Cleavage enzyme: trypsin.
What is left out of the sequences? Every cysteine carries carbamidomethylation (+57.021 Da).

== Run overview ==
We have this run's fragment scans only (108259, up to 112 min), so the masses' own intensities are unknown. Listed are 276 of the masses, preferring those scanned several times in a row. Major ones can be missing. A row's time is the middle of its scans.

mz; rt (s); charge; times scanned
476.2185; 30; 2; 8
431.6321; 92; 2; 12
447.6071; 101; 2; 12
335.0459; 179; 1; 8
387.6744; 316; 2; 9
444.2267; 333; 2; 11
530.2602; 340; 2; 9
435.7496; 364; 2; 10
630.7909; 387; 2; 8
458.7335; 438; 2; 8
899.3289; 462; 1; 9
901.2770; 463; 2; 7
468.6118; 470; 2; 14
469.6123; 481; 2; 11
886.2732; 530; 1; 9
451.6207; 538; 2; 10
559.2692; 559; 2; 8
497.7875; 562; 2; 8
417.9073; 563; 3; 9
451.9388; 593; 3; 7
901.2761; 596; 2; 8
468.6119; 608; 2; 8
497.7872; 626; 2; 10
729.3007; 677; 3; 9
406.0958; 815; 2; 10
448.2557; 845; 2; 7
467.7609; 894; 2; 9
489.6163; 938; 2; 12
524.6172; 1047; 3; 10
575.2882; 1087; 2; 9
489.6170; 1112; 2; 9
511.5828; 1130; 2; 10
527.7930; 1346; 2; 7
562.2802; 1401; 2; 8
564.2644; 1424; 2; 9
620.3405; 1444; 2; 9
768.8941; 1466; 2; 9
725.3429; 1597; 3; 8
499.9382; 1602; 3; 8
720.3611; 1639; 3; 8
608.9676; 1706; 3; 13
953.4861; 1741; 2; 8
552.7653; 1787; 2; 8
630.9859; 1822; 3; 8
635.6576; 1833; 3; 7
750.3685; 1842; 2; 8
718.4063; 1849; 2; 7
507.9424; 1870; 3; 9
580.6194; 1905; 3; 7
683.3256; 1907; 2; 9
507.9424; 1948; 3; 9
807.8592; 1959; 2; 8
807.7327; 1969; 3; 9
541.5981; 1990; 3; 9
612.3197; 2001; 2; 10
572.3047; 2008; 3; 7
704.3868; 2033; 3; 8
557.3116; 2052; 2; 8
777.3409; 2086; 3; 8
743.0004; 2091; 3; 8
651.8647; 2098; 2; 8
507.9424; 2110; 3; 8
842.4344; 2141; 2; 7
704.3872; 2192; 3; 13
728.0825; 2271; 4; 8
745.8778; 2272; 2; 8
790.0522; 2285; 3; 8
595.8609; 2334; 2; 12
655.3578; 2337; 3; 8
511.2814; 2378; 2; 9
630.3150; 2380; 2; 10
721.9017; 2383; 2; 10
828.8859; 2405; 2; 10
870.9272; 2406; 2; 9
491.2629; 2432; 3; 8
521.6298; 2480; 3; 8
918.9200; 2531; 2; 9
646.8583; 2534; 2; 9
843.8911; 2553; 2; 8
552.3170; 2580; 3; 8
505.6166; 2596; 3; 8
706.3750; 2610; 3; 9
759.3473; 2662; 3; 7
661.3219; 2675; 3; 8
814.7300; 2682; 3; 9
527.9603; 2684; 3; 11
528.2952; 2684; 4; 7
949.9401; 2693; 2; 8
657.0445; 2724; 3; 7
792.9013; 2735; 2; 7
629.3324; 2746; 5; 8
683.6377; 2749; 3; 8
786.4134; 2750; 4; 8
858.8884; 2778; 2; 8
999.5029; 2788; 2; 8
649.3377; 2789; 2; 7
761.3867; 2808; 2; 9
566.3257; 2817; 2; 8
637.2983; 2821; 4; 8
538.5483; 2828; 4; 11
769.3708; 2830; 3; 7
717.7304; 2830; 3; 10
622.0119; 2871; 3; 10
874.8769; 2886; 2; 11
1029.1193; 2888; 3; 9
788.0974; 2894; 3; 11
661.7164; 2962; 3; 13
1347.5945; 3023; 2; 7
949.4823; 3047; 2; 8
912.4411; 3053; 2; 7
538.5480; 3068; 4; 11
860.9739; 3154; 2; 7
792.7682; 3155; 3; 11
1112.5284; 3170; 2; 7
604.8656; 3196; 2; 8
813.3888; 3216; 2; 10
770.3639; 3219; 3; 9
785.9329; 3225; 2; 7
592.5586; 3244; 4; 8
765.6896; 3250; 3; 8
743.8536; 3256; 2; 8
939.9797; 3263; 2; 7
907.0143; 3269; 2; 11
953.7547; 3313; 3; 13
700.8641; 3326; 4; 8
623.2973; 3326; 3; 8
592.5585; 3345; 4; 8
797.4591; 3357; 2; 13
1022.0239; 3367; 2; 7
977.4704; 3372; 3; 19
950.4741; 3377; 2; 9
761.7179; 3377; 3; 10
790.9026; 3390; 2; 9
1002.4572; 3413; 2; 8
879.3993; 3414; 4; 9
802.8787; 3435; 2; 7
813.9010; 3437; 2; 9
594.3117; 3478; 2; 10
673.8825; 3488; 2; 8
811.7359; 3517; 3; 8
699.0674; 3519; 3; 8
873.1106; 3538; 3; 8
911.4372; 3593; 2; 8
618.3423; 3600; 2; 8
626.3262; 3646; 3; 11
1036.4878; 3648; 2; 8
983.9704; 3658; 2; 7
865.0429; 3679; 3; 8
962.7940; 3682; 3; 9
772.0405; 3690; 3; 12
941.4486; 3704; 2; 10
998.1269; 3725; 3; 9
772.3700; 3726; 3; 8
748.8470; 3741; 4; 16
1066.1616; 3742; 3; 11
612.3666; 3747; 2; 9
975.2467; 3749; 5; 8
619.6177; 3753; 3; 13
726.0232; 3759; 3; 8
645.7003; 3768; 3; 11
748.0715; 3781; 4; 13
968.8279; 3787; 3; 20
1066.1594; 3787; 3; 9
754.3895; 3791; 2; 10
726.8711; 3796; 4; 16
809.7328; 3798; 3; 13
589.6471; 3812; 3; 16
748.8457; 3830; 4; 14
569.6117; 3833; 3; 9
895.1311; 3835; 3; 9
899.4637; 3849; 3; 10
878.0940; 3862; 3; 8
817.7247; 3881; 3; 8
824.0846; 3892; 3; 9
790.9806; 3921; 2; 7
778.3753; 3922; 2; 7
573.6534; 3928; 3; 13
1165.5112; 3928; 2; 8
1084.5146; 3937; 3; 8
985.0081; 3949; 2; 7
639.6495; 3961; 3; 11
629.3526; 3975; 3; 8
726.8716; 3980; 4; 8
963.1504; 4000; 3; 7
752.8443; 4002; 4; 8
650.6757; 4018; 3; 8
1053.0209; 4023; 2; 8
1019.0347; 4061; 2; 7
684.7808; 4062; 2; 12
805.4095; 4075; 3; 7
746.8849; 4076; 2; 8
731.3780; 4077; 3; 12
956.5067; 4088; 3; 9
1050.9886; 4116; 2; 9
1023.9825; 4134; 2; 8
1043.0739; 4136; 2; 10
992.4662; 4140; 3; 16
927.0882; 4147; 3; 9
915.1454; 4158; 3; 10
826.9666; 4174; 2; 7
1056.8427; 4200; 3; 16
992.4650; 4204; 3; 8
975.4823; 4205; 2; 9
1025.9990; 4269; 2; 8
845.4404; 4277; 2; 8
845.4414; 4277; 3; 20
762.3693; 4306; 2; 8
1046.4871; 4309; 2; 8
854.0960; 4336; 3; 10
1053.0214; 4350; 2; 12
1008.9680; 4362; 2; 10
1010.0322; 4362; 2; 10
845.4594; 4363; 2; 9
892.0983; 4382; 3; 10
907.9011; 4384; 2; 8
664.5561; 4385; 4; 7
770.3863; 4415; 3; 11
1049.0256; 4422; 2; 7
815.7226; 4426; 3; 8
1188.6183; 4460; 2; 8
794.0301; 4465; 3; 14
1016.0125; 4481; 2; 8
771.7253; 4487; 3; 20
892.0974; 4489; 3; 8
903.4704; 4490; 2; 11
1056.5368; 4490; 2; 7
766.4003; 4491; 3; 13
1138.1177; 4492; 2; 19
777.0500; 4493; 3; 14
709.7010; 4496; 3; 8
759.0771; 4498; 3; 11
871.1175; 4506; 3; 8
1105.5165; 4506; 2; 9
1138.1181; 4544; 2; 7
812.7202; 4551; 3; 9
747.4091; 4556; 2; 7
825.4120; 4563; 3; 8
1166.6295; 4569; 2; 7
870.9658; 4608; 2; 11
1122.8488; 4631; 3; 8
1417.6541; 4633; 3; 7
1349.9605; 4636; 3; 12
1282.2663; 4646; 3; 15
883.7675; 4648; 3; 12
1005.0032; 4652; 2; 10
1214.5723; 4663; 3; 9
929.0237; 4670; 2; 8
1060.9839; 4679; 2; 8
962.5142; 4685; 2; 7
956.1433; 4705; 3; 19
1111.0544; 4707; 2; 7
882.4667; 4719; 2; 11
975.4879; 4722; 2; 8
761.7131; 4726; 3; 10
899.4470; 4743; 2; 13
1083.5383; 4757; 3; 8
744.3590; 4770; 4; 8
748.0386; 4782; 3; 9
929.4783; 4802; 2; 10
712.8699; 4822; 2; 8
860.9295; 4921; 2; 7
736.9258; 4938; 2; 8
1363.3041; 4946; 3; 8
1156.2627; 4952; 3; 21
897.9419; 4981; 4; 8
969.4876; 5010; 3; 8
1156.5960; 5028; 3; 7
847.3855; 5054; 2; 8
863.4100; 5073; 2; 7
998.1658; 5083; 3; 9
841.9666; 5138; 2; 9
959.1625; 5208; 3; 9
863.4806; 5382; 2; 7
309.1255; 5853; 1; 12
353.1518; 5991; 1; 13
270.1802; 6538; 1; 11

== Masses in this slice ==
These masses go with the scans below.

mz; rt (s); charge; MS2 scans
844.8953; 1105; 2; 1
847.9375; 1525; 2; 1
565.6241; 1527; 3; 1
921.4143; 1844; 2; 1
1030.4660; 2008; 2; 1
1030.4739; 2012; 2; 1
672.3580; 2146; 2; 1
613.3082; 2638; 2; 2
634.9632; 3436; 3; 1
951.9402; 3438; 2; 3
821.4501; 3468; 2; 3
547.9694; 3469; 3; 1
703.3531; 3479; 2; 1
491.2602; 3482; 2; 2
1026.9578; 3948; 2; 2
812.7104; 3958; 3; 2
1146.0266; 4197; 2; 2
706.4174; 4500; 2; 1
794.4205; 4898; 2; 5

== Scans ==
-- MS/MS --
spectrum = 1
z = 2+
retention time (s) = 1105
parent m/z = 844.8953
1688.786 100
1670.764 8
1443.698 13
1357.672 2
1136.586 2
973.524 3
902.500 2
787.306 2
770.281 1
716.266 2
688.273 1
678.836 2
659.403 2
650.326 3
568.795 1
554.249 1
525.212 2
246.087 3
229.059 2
Peptide: NMSGYYAQDKEAALK
Assignment confidence: 0.99
Assignments: b2-17 at 229.059, b2 at 246.087, y10(2+) at 568.795, y11(2+) at 650.326, y6 at 659.403, y12(2+) at 678.836, a6 at 688.273, b6 at 716.266, b7-17 at 770.281, b7 at 787.306, y9 at 973.524, y10 at 1136.586, y13 at 1443.698, precursor at 1688.786

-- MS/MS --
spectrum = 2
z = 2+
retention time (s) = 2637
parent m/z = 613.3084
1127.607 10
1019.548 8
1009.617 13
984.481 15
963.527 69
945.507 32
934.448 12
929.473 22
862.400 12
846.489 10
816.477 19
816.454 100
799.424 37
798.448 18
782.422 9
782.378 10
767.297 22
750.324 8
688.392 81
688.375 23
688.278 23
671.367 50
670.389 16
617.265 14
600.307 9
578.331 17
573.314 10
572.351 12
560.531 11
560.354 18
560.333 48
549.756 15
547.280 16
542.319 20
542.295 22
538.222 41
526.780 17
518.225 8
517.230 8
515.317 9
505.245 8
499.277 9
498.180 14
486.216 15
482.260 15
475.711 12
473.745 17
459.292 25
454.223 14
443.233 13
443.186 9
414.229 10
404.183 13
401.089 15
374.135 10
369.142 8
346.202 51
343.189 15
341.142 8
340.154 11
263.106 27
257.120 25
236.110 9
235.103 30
Peptide: DFFQQTLAQK
Assignment confidence: 0.99
Assignments: a2 at 235.103, b2 at 263.106, y3 at 346.202, int. QTLA at 414.229, y4 at 459.292, y8-17(2+) at 473.745, y8(2+) at 482.260, b4 at 538.222, y5-18 at 542.319, y9-17(2+) at 547.280, y5 at 560.333, y6-18 at 670.389, y6-17 at 671.367, y6 at 688.392, b6-17 at 750.324, y7-18 at 798.448, y7-17 at 799.424, y7 at 816.454, b7-18 at 862.400, b8-17 at 934.448, y8-18 at 945.507, y8 at 963.527

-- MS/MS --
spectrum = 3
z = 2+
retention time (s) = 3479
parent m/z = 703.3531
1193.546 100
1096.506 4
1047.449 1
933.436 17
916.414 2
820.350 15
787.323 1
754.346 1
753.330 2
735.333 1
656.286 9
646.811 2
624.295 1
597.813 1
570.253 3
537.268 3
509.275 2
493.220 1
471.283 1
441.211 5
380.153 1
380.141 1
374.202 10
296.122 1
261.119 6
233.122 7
Peptide: LVPYLYSEYMK
Assignment confidence: 0.99
Assignments: int. PY at 261.119, int. YSE at 380.141, y3 at 441.211, int. PYLY at 537.268, y4 at 570.253, int. PYLYS at 624.295, y10(2+) at 646.811, y6 at 820.350, y7-17 at 916.414, y7 at 933.436, y8 at 1096.506, y9 at 1193.546

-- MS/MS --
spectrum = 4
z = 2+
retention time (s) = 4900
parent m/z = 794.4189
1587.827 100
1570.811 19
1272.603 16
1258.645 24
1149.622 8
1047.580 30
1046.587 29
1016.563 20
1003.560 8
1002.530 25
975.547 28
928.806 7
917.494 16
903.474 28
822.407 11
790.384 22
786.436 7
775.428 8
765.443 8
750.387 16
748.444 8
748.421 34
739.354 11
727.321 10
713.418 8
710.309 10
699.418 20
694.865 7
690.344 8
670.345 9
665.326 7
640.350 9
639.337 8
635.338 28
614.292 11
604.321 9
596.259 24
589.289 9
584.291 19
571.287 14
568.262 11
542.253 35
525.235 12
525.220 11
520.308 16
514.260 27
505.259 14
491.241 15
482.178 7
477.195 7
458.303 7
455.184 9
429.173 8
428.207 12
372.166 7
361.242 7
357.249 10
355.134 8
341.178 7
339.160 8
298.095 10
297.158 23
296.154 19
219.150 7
Peptide: ANEGGLANILDYIPK
Assignment confidence: 0.99
Assignments: y3 at 357.249, b5 at 429.173, a6 at 514.260, y4 at 520.308, b6-17 at 525.235, b6 at 542.253, b7-17 at 596.259, y5 at 635.338, b8-17 at 710.309, y6 at 748.421, y14-17(2+) at 750.387, b9-18 at 822.407, y8 at 975.547, y9 at 1046.587, precursor at 1587.827

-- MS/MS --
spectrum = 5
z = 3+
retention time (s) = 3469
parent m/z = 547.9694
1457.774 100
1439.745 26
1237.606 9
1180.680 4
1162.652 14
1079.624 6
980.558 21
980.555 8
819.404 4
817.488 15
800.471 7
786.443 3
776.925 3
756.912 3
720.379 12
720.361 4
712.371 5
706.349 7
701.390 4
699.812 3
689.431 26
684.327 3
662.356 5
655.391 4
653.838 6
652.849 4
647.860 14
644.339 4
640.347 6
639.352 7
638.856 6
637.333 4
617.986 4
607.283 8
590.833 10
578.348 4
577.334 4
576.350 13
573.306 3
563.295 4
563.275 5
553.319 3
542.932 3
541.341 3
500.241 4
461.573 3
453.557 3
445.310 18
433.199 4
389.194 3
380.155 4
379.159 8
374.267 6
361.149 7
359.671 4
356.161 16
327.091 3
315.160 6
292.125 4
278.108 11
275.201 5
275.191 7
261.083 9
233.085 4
Peptide: AIYNTVYQLMAVKK
Assignment confidence: 0.99
Assignments: y2 at 275.201, int. YQ at 292.125, int. YNT-18 at 361.149, y3 at 374.267, int. YNT at 379.159, y4 at 445.310, b5 at 563.275, y5 at 576.350, y10(2+) at 590.833, y11-18(2+) at 638.856, y11-17(2+) at 639.352, b6-18 at 644.339, y11(2+) at 647.860, b6 at 662.356, y6 at 689.431, y12-18(2+) at 720.379, y13-18(2+) at 776.925, y7-17 at 800.471, y7 at 817.488, y8 at 980.558, y9 at 1079.624, y10-18 at 1162.652, y10 at 1180.680, y12-18 at 1439.745, y12 at 1457.774

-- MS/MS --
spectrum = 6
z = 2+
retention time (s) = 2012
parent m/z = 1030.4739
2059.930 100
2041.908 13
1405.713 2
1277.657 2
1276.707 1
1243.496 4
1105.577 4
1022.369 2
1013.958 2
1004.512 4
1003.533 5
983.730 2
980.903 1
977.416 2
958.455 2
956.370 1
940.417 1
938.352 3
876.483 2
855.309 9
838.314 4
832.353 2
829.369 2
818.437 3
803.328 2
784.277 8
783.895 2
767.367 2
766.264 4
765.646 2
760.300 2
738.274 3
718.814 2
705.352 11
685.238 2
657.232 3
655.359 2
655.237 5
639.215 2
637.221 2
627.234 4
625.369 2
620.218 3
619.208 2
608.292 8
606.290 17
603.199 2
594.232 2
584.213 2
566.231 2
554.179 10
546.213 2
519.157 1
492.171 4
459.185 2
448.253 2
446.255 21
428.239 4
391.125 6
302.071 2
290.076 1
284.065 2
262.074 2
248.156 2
Peptide: TCEYTEATTGQLVCPTTK
Assignment confidence: 0.90
Assignments: y2 at 248.156, b3 at 391.125, y4-18 at 428.239, y4 at 446.255, b4 at 554.179, y5 at 606.290, b5-18 at 637.221, b5 at 655.237, y6 at 705.352, b6-18 at 766.264, b6 at 784.277, y7 at 818.437, b7 at 855.309, b8-18 at 938.352, b8 at 956.370, y9 at 1003.533, y13 at 1405.713

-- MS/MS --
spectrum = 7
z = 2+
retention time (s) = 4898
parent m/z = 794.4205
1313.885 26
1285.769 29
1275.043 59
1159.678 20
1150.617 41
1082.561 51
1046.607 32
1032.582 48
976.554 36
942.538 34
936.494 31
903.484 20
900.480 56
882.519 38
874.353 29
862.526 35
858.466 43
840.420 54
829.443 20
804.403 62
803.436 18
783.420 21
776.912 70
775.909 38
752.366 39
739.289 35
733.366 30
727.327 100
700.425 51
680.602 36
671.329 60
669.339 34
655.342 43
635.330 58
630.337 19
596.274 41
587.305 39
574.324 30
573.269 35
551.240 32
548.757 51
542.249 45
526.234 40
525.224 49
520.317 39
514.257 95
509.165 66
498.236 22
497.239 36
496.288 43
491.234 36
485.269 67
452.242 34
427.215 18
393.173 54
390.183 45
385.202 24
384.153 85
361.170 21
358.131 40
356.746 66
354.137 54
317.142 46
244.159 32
The same precursor as scan 4 and at about the same time. Shared peaks include scan 4's b6, y4, y5 and y9.
Peptide: ANEGGLANILDYIPK
Assignment confidence: 0.90
Assignments: b4-18 at 354.137, y4 at 520.317, b6-17 at 525.224, b6 at 542.249, b7-17 at 596.274, y5 at 635.330, b8 at 727.327, b9 at 840.420, b10-17 at 936.494, y9 at 1046.607, y10 at 1159.678

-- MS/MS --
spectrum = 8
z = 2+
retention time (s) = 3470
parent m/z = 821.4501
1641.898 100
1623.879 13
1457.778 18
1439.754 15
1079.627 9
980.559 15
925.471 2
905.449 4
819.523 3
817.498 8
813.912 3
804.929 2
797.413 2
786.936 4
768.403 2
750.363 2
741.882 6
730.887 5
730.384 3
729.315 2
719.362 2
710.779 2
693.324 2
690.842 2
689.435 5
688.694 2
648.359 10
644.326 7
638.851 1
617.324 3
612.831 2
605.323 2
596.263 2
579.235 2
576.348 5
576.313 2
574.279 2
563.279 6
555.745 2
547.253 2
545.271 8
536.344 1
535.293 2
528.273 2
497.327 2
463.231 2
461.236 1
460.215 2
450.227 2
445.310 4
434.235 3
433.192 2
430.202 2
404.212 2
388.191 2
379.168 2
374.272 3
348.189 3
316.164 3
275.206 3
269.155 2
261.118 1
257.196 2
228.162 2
Same neutral mass as scan 5, in a different charge state and at about the same time. The peaks in common include scan 5's y3, y4, y5, y6, y7, y8, y9 and y12.
Peptide: AIYNTVYQLMAVKK
Assignment confidence: 0.99
Assignments: y2-18 at 257.196, y2 at 275.206, int. LMA at 316.164, b3 at 348.189, y3 at 374.272, y4 at 445.310, b5-18 at 545.271, b5 at 563.279, y5 at 576.348, y11-18(2+) at 638.851, b6-18 at 644.326, y6 at 689.435, y7 at 817.498, y8 at 980.559, y9 at 1079.627, y12-18 at 1439.754, y12 at 1457.778, precursor at 1641.898

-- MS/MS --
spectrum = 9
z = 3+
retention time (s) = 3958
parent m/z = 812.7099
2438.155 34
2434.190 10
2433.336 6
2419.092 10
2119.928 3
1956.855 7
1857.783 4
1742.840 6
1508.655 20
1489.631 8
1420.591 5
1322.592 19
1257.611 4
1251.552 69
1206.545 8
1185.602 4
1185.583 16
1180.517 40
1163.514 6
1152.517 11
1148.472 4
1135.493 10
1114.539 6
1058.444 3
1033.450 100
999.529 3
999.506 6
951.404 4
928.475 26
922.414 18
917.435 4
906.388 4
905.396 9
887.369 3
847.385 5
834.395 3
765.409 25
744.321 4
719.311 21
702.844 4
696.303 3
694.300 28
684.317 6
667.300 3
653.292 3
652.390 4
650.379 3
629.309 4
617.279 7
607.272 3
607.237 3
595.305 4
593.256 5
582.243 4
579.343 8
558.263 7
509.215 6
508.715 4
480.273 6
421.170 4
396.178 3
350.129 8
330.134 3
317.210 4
Peptide: DAYKDTPNQFAADAYDAVYAVK
Assignment confidence: 0.99
Assignments: y3 at 317.210, b3 at 350.129, b7(2+) at 396.178, int. ADAY at 421.170, y4 at 480.273, b9-17(2+) at 508.715, int. PNQFA at 558.263, y5 at 579.343, b10-17(2+) at 582.243, b5 at 593.256, b11-18(2+) at 617.279, y6 at 650.379, b12-17(2+) at 653.292, b6 at 694.300, b13(2+) at 719.311, y7 at 765.409, b8-18 at 887.369, b8 at 905.396, y8 at 928.475, y9 at 999.506, b9 at 1033.450, y10 at 1114.539, y21-17(2+) at 1152.517, b10-17 at 1163.514, b10 at 1180.517, y11 at 1185.583, b11 at 1251.552, b12 at 1322.592, b13-17 at 1420.591, b14 at 1508.655, y16 at 1742.840, b17 at 1857.783, b18 at 1956.855, b19 at 2119.928

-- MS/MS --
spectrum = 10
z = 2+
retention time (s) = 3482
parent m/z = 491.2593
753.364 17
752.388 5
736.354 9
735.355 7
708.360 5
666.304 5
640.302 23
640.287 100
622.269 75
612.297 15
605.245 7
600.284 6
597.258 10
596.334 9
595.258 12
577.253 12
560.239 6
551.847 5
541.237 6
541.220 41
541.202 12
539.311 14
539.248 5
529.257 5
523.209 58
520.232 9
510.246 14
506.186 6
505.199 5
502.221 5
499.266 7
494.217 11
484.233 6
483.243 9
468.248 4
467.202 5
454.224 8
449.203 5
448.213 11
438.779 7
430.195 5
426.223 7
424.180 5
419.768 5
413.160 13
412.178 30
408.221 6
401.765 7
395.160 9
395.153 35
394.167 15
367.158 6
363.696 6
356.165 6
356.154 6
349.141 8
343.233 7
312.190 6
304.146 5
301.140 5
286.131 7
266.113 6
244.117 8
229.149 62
Peptide: no confident match

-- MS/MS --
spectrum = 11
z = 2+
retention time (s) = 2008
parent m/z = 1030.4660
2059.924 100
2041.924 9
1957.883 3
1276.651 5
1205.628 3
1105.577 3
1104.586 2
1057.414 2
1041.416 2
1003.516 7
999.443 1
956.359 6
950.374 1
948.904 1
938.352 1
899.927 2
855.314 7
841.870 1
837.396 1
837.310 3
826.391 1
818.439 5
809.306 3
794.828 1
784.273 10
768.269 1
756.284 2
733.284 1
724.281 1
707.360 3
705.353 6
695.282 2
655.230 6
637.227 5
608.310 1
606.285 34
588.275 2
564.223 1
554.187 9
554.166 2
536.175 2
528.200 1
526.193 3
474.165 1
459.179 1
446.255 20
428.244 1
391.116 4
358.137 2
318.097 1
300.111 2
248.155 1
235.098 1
The same precursor as scan 6 and at about the same time. Shared peaks include scan 6's b7, b8, y2, y4, y5, y6, y7 and y9.
Peptide: TCEYTEATTGQLVCPTTK
Assignment confidence: 0.99
Assignments: y2 at 248.155, y4-18 at 428.244, y4 at 446.255, a4 at 526.193, b4-18 at 536.175, b4 at 554.187, y5-18 at 588.275, y5 at 606.285, b5-18 at 637.227, b5 at 655.230, y6 at 705.353, a6 at 756.284, b6 at 784.273, y7 at 818.439, y15-18(2+) at 826.391, b7-18 at 837.310, b7 at 855.314, y16(2+) at 899.927, b8-18 at 938.352, b8 at 956.359, y9 at 1003.516, b9 at 1057.414, y10 at 1104.586, y11 at 1205.628, y12 at 1276.651, precursor at 2059.924

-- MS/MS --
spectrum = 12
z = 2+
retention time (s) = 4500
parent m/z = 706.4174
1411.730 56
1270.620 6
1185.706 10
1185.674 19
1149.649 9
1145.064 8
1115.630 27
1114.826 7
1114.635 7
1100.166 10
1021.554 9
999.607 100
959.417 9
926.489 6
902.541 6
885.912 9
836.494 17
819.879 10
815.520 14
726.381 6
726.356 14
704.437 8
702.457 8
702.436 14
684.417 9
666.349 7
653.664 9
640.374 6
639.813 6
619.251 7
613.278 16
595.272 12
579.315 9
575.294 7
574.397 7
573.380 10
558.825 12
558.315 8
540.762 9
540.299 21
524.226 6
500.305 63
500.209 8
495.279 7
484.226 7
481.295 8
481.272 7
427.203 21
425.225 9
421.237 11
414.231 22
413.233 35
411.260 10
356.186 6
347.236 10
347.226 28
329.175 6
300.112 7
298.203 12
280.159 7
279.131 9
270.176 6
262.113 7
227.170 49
Peptide: ILADPSLEILSLK
Assignment confidence: 0.99
Assignments: y3 at 347.226, b4 at 413.233, y9(2+) at 500.305, int. PSLEI at 540.299, b6-18 at 579.315, y6-18 at 684.417, y6 at 702.436, y7 at 815.520, y8 at 902.541, y9 at 999.607, y10 at 1114.635, y11 at 1185.674

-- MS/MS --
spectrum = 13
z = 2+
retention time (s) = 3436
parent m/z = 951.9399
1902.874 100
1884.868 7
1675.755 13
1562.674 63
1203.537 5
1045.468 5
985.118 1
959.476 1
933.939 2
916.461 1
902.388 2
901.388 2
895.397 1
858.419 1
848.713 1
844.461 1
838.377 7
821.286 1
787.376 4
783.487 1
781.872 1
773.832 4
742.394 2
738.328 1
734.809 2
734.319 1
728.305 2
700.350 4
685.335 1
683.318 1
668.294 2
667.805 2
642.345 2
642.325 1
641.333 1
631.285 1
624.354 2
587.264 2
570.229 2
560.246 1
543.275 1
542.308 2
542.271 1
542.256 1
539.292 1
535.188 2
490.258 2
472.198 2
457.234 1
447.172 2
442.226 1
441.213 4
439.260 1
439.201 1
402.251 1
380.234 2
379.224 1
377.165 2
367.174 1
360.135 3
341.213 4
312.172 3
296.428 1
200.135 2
Peptide: LNIPMMSAGMDTVTEHR
Assignment confidence: 0.99
Assignments: y2 at 312.172, b3 at 341.213, y3 at 441.213, int. PMMS at 447.172, y4 at 542.271, y5 at 641.333, y12(2+) at 667.805, b6-17 at 683.318, b6 at 700.350, y6 at 742.394, b7 at 787.376, y15(2+) at 838.377, b8 at 858.419, y16(2+) at 895.397, y9 at 1045.468, y11 at 1203.537, y14 at 1562.674, y15 at 1675.755, precursor at 1902.874

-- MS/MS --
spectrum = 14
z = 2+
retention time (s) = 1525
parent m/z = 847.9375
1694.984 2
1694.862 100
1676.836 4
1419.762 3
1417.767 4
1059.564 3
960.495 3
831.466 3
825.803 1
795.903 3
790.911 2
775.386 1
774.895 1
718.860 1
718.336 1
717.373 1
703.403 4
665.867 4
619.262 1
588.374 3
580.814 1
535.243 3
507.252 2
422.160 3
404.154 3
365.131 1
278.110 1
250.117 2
Peptide: NYSGLTVEQDTALRK
Assignment confidence: 0.99
Assignments: a2 at 250.117, b2 at 278.110, b4-18 at 404.154, b4 at 422.160, a5 at 507.252, b5 at 535.243, y10(2+) at 580.814, y5 at 588.374, b6-17 at 619.262, y12(2+) at 665.867, y6 at 703.403, b7-17 at 718.336, b14(2+) at 774.895, y14(2+) at 790.911, y7 at 831.466, y8 at 960.495, y9 at 1059.564, y13 at 1417.767, precursor at 1694.862

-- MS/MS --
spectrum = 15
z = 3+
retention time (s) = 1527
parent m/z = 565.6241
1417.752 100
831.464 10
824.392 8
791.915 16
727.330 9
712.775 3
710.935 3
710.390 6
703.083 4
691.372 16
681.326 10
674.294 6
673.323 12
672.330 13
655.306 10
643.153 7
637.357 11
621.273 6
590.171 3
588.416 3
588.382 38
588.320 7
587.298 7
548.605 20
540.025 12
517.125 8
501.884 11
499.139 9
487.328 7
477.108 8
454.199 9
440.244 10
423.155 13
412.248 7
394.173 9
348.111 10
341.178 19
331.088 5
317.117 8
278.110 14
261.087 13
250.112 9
Same neutral mass as scan 14, at another charge and at about the same time. The peaks in common include that scan's b2, y5, y7 and y13.
Peptide: NYSGLTVEQDTALRK
Assignment confidence: 0.80
Competing matches: something else [0.20]
Assignments: a2 at 250.112, b2-17 at 261.087, b2 at 278.110, b3-17 at 348.111, y4 at 487.328, y5 at 588.382, y11(2+) at 637.357, y7 at 831.464, y13 at 1417.752

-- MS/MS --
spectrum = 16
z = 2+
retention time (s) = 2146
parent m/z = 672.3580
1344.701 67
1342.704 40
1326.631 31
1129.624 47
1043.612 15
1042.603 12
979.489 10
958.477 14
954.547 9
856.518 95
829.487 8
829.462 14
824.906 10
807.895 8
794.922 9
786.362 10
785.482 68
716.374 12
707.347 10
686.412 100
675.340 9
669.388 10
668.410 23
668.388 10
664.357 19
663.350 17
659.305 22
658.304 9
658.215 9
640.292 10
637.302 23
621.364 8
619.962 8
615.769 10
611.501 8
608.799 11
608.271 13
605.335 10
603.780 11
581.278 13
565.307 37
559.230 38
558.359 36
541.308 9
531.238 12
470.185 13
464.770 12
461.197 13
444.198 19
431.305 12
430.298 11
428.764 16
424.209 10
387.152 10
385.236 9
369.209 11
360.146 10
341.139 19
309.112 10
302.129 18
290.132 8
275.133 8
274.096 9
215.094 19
Peptide: DVSGEAVQQGLLK
Assignment confidence: 0.99
Assignments: b3 at 302.129, b4-18 at 341.139, y8(2+) at 428.764, y4 at 430.298, b5-18 at 470.185, a6 at 531.238, y5 at 558.359, b6 at 559.230, y11(2+) at 565.307, b7-18 at 640.292, b7 at 658.304, precursor-18(2+) at 663.350, y6-17 at 669.388, y6 at 686.412, y7 at 785.482, b8 at 786.362, y8 at 856.518, y10 at 1042.603, y10 isotope at 1043.612, y11 at 1129.624

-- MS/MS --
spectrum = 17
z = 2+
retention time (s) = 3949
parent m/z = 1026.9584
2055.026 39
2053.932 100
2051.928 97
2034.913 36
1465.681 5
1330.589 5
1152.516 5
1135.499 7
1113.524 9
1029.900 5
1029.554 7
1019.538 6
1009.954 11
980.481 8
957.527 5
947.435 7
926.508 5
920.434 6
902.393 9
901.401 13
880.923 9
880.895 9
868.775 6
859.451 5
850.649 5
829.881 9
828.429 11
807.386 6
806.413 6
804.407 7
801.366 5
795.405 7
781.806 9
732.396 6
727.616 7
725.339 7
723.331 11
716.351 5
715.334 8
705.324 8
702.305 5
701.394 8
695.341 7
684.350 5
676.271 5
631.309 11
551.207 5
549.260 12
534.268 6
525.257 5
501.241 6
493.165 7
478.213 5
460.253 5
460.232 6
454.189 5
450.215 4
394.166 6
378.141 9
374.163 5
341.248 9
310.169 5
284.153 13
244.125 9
Peptide: MYTVDLNSDLGESFGNYK
Assignment confidence: 0.60
Competing matches: something else [0.40]
Assignments: b3-18 at 378.141, a6 at 695.341, b6-18 at 705.324, y6 at 715.334, b6 at 723.331, y8 at 901.401, b10-17 at 1135.499, b10 at 1152.516, y12 at 1330.589

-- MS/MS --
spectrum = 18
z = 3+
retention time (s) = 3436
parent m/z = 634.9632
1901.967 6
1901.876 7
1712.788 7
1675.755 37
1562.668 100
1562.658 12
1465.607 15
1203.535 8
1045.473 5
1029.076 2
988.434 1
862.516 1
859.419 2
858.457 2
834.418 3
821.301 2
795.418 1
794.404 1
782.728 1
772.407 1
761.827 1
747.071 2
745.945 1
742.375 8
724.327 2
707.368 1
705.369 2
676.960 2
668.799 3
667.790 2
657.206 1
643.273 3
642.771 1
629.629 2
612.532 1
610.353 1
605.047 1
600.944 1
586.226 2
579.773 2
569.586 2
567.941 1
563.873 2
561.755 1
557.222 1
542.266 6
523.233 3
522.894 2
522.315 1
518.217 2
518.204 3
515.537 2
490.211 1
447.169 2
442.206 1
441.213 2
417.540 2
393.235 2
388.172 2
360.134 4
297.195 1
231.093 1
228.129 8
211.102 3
The same neutral mass as scan 13, in a different charge state and at about the same time. The peaks in common include scan 13's y3, y4, y9, y11, y12(2+), y14 and y15.
Peptide: LNIPMMSAGMDTVTEHR
Assignment confidence: 0.99
Assignments: b2 at 228.129, y3 at 441.213, int. PMMS at 447.169, int. PMMSA at 518.204, y9(2+) at 523.233, y4 at 542.266, y12(2+) at 667.790, y6 at 742.375, y8 at 988.434, y9 at 1045.473, y11 at 1203.535, y13 at 1465.607, y14 at 1562.668, y15 at 1675.755

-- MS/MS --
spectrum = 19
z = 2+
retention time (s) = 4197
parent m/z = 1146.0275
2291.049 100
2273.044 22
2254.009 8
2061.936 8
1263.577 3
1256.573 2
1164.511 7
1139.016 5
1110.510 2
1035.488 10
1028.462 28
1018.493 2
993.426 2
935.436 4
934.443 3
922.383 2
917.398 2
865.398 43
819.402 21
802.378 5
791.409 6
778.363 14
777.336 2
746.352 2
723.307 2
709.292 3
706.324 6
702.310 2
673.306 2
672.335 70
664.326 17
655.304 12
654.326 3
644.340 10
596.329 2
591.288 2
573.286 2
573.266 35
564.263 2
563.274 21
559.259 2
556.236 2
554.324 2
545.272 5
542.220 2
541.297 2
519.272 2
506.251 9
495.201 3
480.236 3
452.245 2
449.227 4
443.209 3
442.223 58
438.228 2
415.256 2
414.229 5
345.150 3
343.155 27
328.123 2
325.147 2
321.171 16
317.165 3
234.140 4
Peptide: DINVMVFDTEVYSNTGGQSSK
Assignment confidence: 0.99
Assignments: y2 at 234.140, y3 at 321.171, b3-18 at 325.147, b3 at 343.155, a4 at 414.229, b4 at 442.223, y4 at 449.227, y5 at 506.251, y6-18 at 545.272, b5-17 at 556.236, y6 at 563.274, y11(2+) at 564.263, b5 at 573.266, a6 at 644.340, b6-18 at 654.326, b6-17 at 655.304, y7 at 664.326, b6 at 672.335, y8 at 778.363, a7 at 791.409, b7-17 at 802.378, b7 at 819.402, y9 at 865.398, b8-17 at 917.398, b8 at 934.443, y10 at 1028.462, b9 at 1035.488, y11-17 at 1110.510, b10 at 1164.511, y12 at 1256.573, b11 at 1263.577

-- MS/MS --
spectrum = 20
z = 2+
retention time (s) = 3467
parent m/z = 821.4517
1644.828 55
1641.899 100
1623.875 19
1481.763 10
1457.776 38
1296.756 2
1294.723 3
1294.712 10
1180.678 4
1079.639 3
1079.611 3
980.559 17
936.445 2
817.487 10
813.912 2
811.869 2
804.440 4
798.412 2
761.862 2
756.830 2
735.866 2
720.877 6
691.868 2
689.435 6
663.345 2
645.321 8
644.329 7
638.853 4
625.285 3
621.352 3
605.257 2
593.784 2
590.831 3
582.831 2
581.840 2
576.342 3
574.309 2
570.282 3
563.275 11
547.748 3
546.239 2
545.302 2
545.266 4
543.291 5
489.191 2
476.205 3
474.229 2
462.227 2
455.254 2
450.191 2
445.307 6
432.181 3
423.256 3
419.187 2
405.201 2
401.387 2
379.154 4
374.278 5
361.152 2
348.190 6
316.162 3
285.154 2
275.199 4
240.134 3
Same neutral mass as scan 5, in a different charge state and at about the same time. Recurring here: that scan's y4, y6, y7, y8, y9, y10, y10(2+) and y12.
Peptide: AIYNTVYQLMAVKK
Assignment confidence: 0.99
Assignments: b3 at 348.190, y3 at 374.278, y4 at 445.307, b4 at 462.227, b5-18 at 545.266, b5 at 563.275, y10-18(2+) at 581.840, y10(2+) at 590.831, y11-18(2+) at 638.853, b6-18 at 644.329, b6-17 at 645.321, y6 at 689.435, y12-17(2+) at 720.877, y7 at 817.487, b8-17 at 936.445, y8 at 980.559, y9 at 1079.639, y10 at 1180.678, y11 at 1294.723, y12 at 1457.776, precursor at 1641.899

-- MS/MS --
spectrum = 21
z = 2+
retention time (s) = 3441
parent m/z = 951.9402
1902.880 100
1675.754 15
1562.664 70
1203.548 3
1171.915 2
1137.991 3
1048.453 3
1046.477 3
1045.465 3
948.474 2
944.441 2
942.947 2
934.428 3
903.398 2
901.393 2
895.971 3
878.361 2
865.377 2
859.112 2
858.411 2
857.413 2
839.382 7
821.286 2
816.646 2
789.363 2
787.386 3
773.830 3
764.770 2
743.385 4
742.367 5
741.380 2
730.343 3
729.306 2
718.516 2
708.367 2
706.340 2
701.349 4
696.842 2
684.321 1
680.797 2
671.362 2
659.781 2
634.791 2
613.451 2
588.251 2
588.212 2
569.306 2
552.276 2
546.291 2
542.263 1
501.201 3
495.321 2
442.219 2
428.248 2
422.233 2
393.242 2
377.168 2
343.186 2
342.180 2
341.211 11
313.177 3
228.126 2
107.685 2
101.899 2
Same precursor as scan 13 and at about the same time. Recurring here: scan 13's b3, b7, b8, y4, y9, y11, y14 and y15.
Peptide: LNIPMMSAGMDTVTEHR
Assignment confidence: 0.99
Assignments: b3 at 341.211, int. IPM at 342.180, y4 at 542.263, b5-17 at 552.276, b5 at 569.306, y6 at 742.367, b7 at 787.386, y7-18 at 839.382, y7 at 857.413, b8 at 858.411, precursor-18(2+) at 942.947, y9 at 1045.465, b10 at 1046.477, y11 at 1203.548, y14 at 1562.664, y15 at 1675.754, precursor at 1902.880

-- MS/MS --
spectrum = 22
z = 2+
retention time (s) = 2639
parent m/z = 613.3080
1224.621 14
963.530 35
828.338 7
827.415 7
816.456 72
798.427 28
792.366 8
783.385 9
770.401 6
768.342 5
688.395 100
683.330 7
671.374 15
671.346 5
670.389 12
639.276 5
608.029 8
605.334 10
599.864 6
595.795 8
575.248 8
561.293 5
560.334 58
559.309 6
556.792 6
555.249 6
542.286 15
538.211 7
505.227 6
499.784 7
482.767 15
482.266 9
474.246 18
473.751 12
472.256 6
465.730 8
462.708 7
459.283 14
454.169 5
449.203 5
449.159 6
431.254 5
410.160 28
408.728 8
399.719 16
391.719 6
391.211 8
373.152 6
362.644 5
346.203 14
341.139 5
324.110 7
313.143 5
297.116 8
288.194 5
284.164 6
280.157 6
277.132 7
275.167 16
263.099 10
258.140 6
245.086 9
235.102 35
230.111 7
Same precursor as scan 2 and at about the same time. Shared peaks include that scan's b2, y3, y4, y5, y6, y7, y8 and y8(2+).
Peptide: DFFQQTLAQK
Assignment confidence: 0.99
Assignments: int. QT at 230.111, a2 at 235.102, b2-18 at 245.086, y2-17 at 258.140, b2 at 263.099, y2 at 275.167, y3 at 346.203, y7-18(2+) at 399.719, y7(2+) at 408.728, b3 at 410.160, y4 at 459.283, y8-17(2+) at 473.751, y8(2+) at 482.266, y5 at 560.334, y6-18 at 670.389, y6-17 at 671.374, y6 at 688.395, y7-18 at 798.427, y7 at 816.456, y8 at 963.530

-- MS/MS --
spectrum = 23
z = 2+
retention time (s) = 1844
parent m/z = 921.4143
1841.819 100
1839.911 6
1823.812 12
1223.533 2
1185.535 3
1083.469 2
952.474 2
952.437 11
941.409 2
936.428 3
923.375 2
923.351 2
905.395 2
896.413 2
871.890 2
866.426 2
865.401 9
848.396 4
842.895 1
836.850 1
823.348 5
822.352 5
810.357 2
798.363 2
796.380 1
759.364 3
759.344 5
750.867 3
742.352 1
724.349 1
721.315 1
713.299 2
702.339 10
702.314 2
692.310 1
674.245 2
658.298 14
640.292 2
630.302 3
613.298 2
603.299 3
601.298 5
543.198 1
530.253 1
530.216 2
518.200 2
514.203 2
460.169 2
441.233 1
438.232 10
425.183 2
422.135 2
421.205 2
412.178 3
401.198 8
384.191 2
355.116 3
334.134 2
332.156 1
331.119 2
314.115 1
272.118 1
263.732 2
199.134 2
Peptide: VVSDQETMSYTYYQK
Assignment confidence: 0.99
Assignments: b4 at 401.198, y3-17 at 421.205, y3 at 438.232, y4 at 601.298, a6 at 630.302, b6-18 at 640.292, b6 at 658.298, y5 at 702.339, y11(2+) at 721.315, b7 at 759.344, y13(2+) at 822.352, y6 at 865.401, y14(2+) at 871.890, y7 at 952.437, y8 at 1083.469, b11-18 at 1223.533, precursor at 1841.819

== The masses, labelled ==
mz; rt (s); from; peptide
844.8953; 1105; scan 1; NMSGYYAQDKEAALK
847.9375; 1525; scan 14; NYSGLTVEQDTALRK
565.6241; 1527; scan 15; NYSGLTVEQDTALRK (uncertain)
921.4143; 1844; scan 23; VVSDQETMSYTYYQK
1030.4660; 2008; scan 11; TCEYTEATTGQLVCPTTK
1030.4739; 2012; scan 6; TCEYTEATTGQLVCPTTK
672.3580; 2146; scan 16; DVSGEAVQQGLLK
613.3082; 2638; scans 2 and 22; DFFQQTLAQK
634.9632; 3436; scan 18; LNIPMMSAGMDTVTEHR
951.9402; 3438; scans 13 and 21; LNIPMMSAGMDTVTEHR
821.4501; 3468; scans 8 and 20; AIYNTVYQLMAVKK
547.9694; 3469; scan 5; AIYNTVYQLMAVKK
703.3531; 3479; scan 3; LVPYLYSEYMK
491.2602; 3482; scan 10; no label
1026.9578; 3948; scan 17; MYTVDLNSDLGESFGNYK (uncertain)
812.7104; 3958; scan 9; DAYKDTPNQFAADAYDAVYAVK
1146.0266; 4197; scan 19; DINVMVFDTEVYSNTGGQSSK
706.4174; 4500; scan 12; ILADPSLEILSLK
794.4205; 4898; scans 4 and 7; ANEGGLANILDYIPK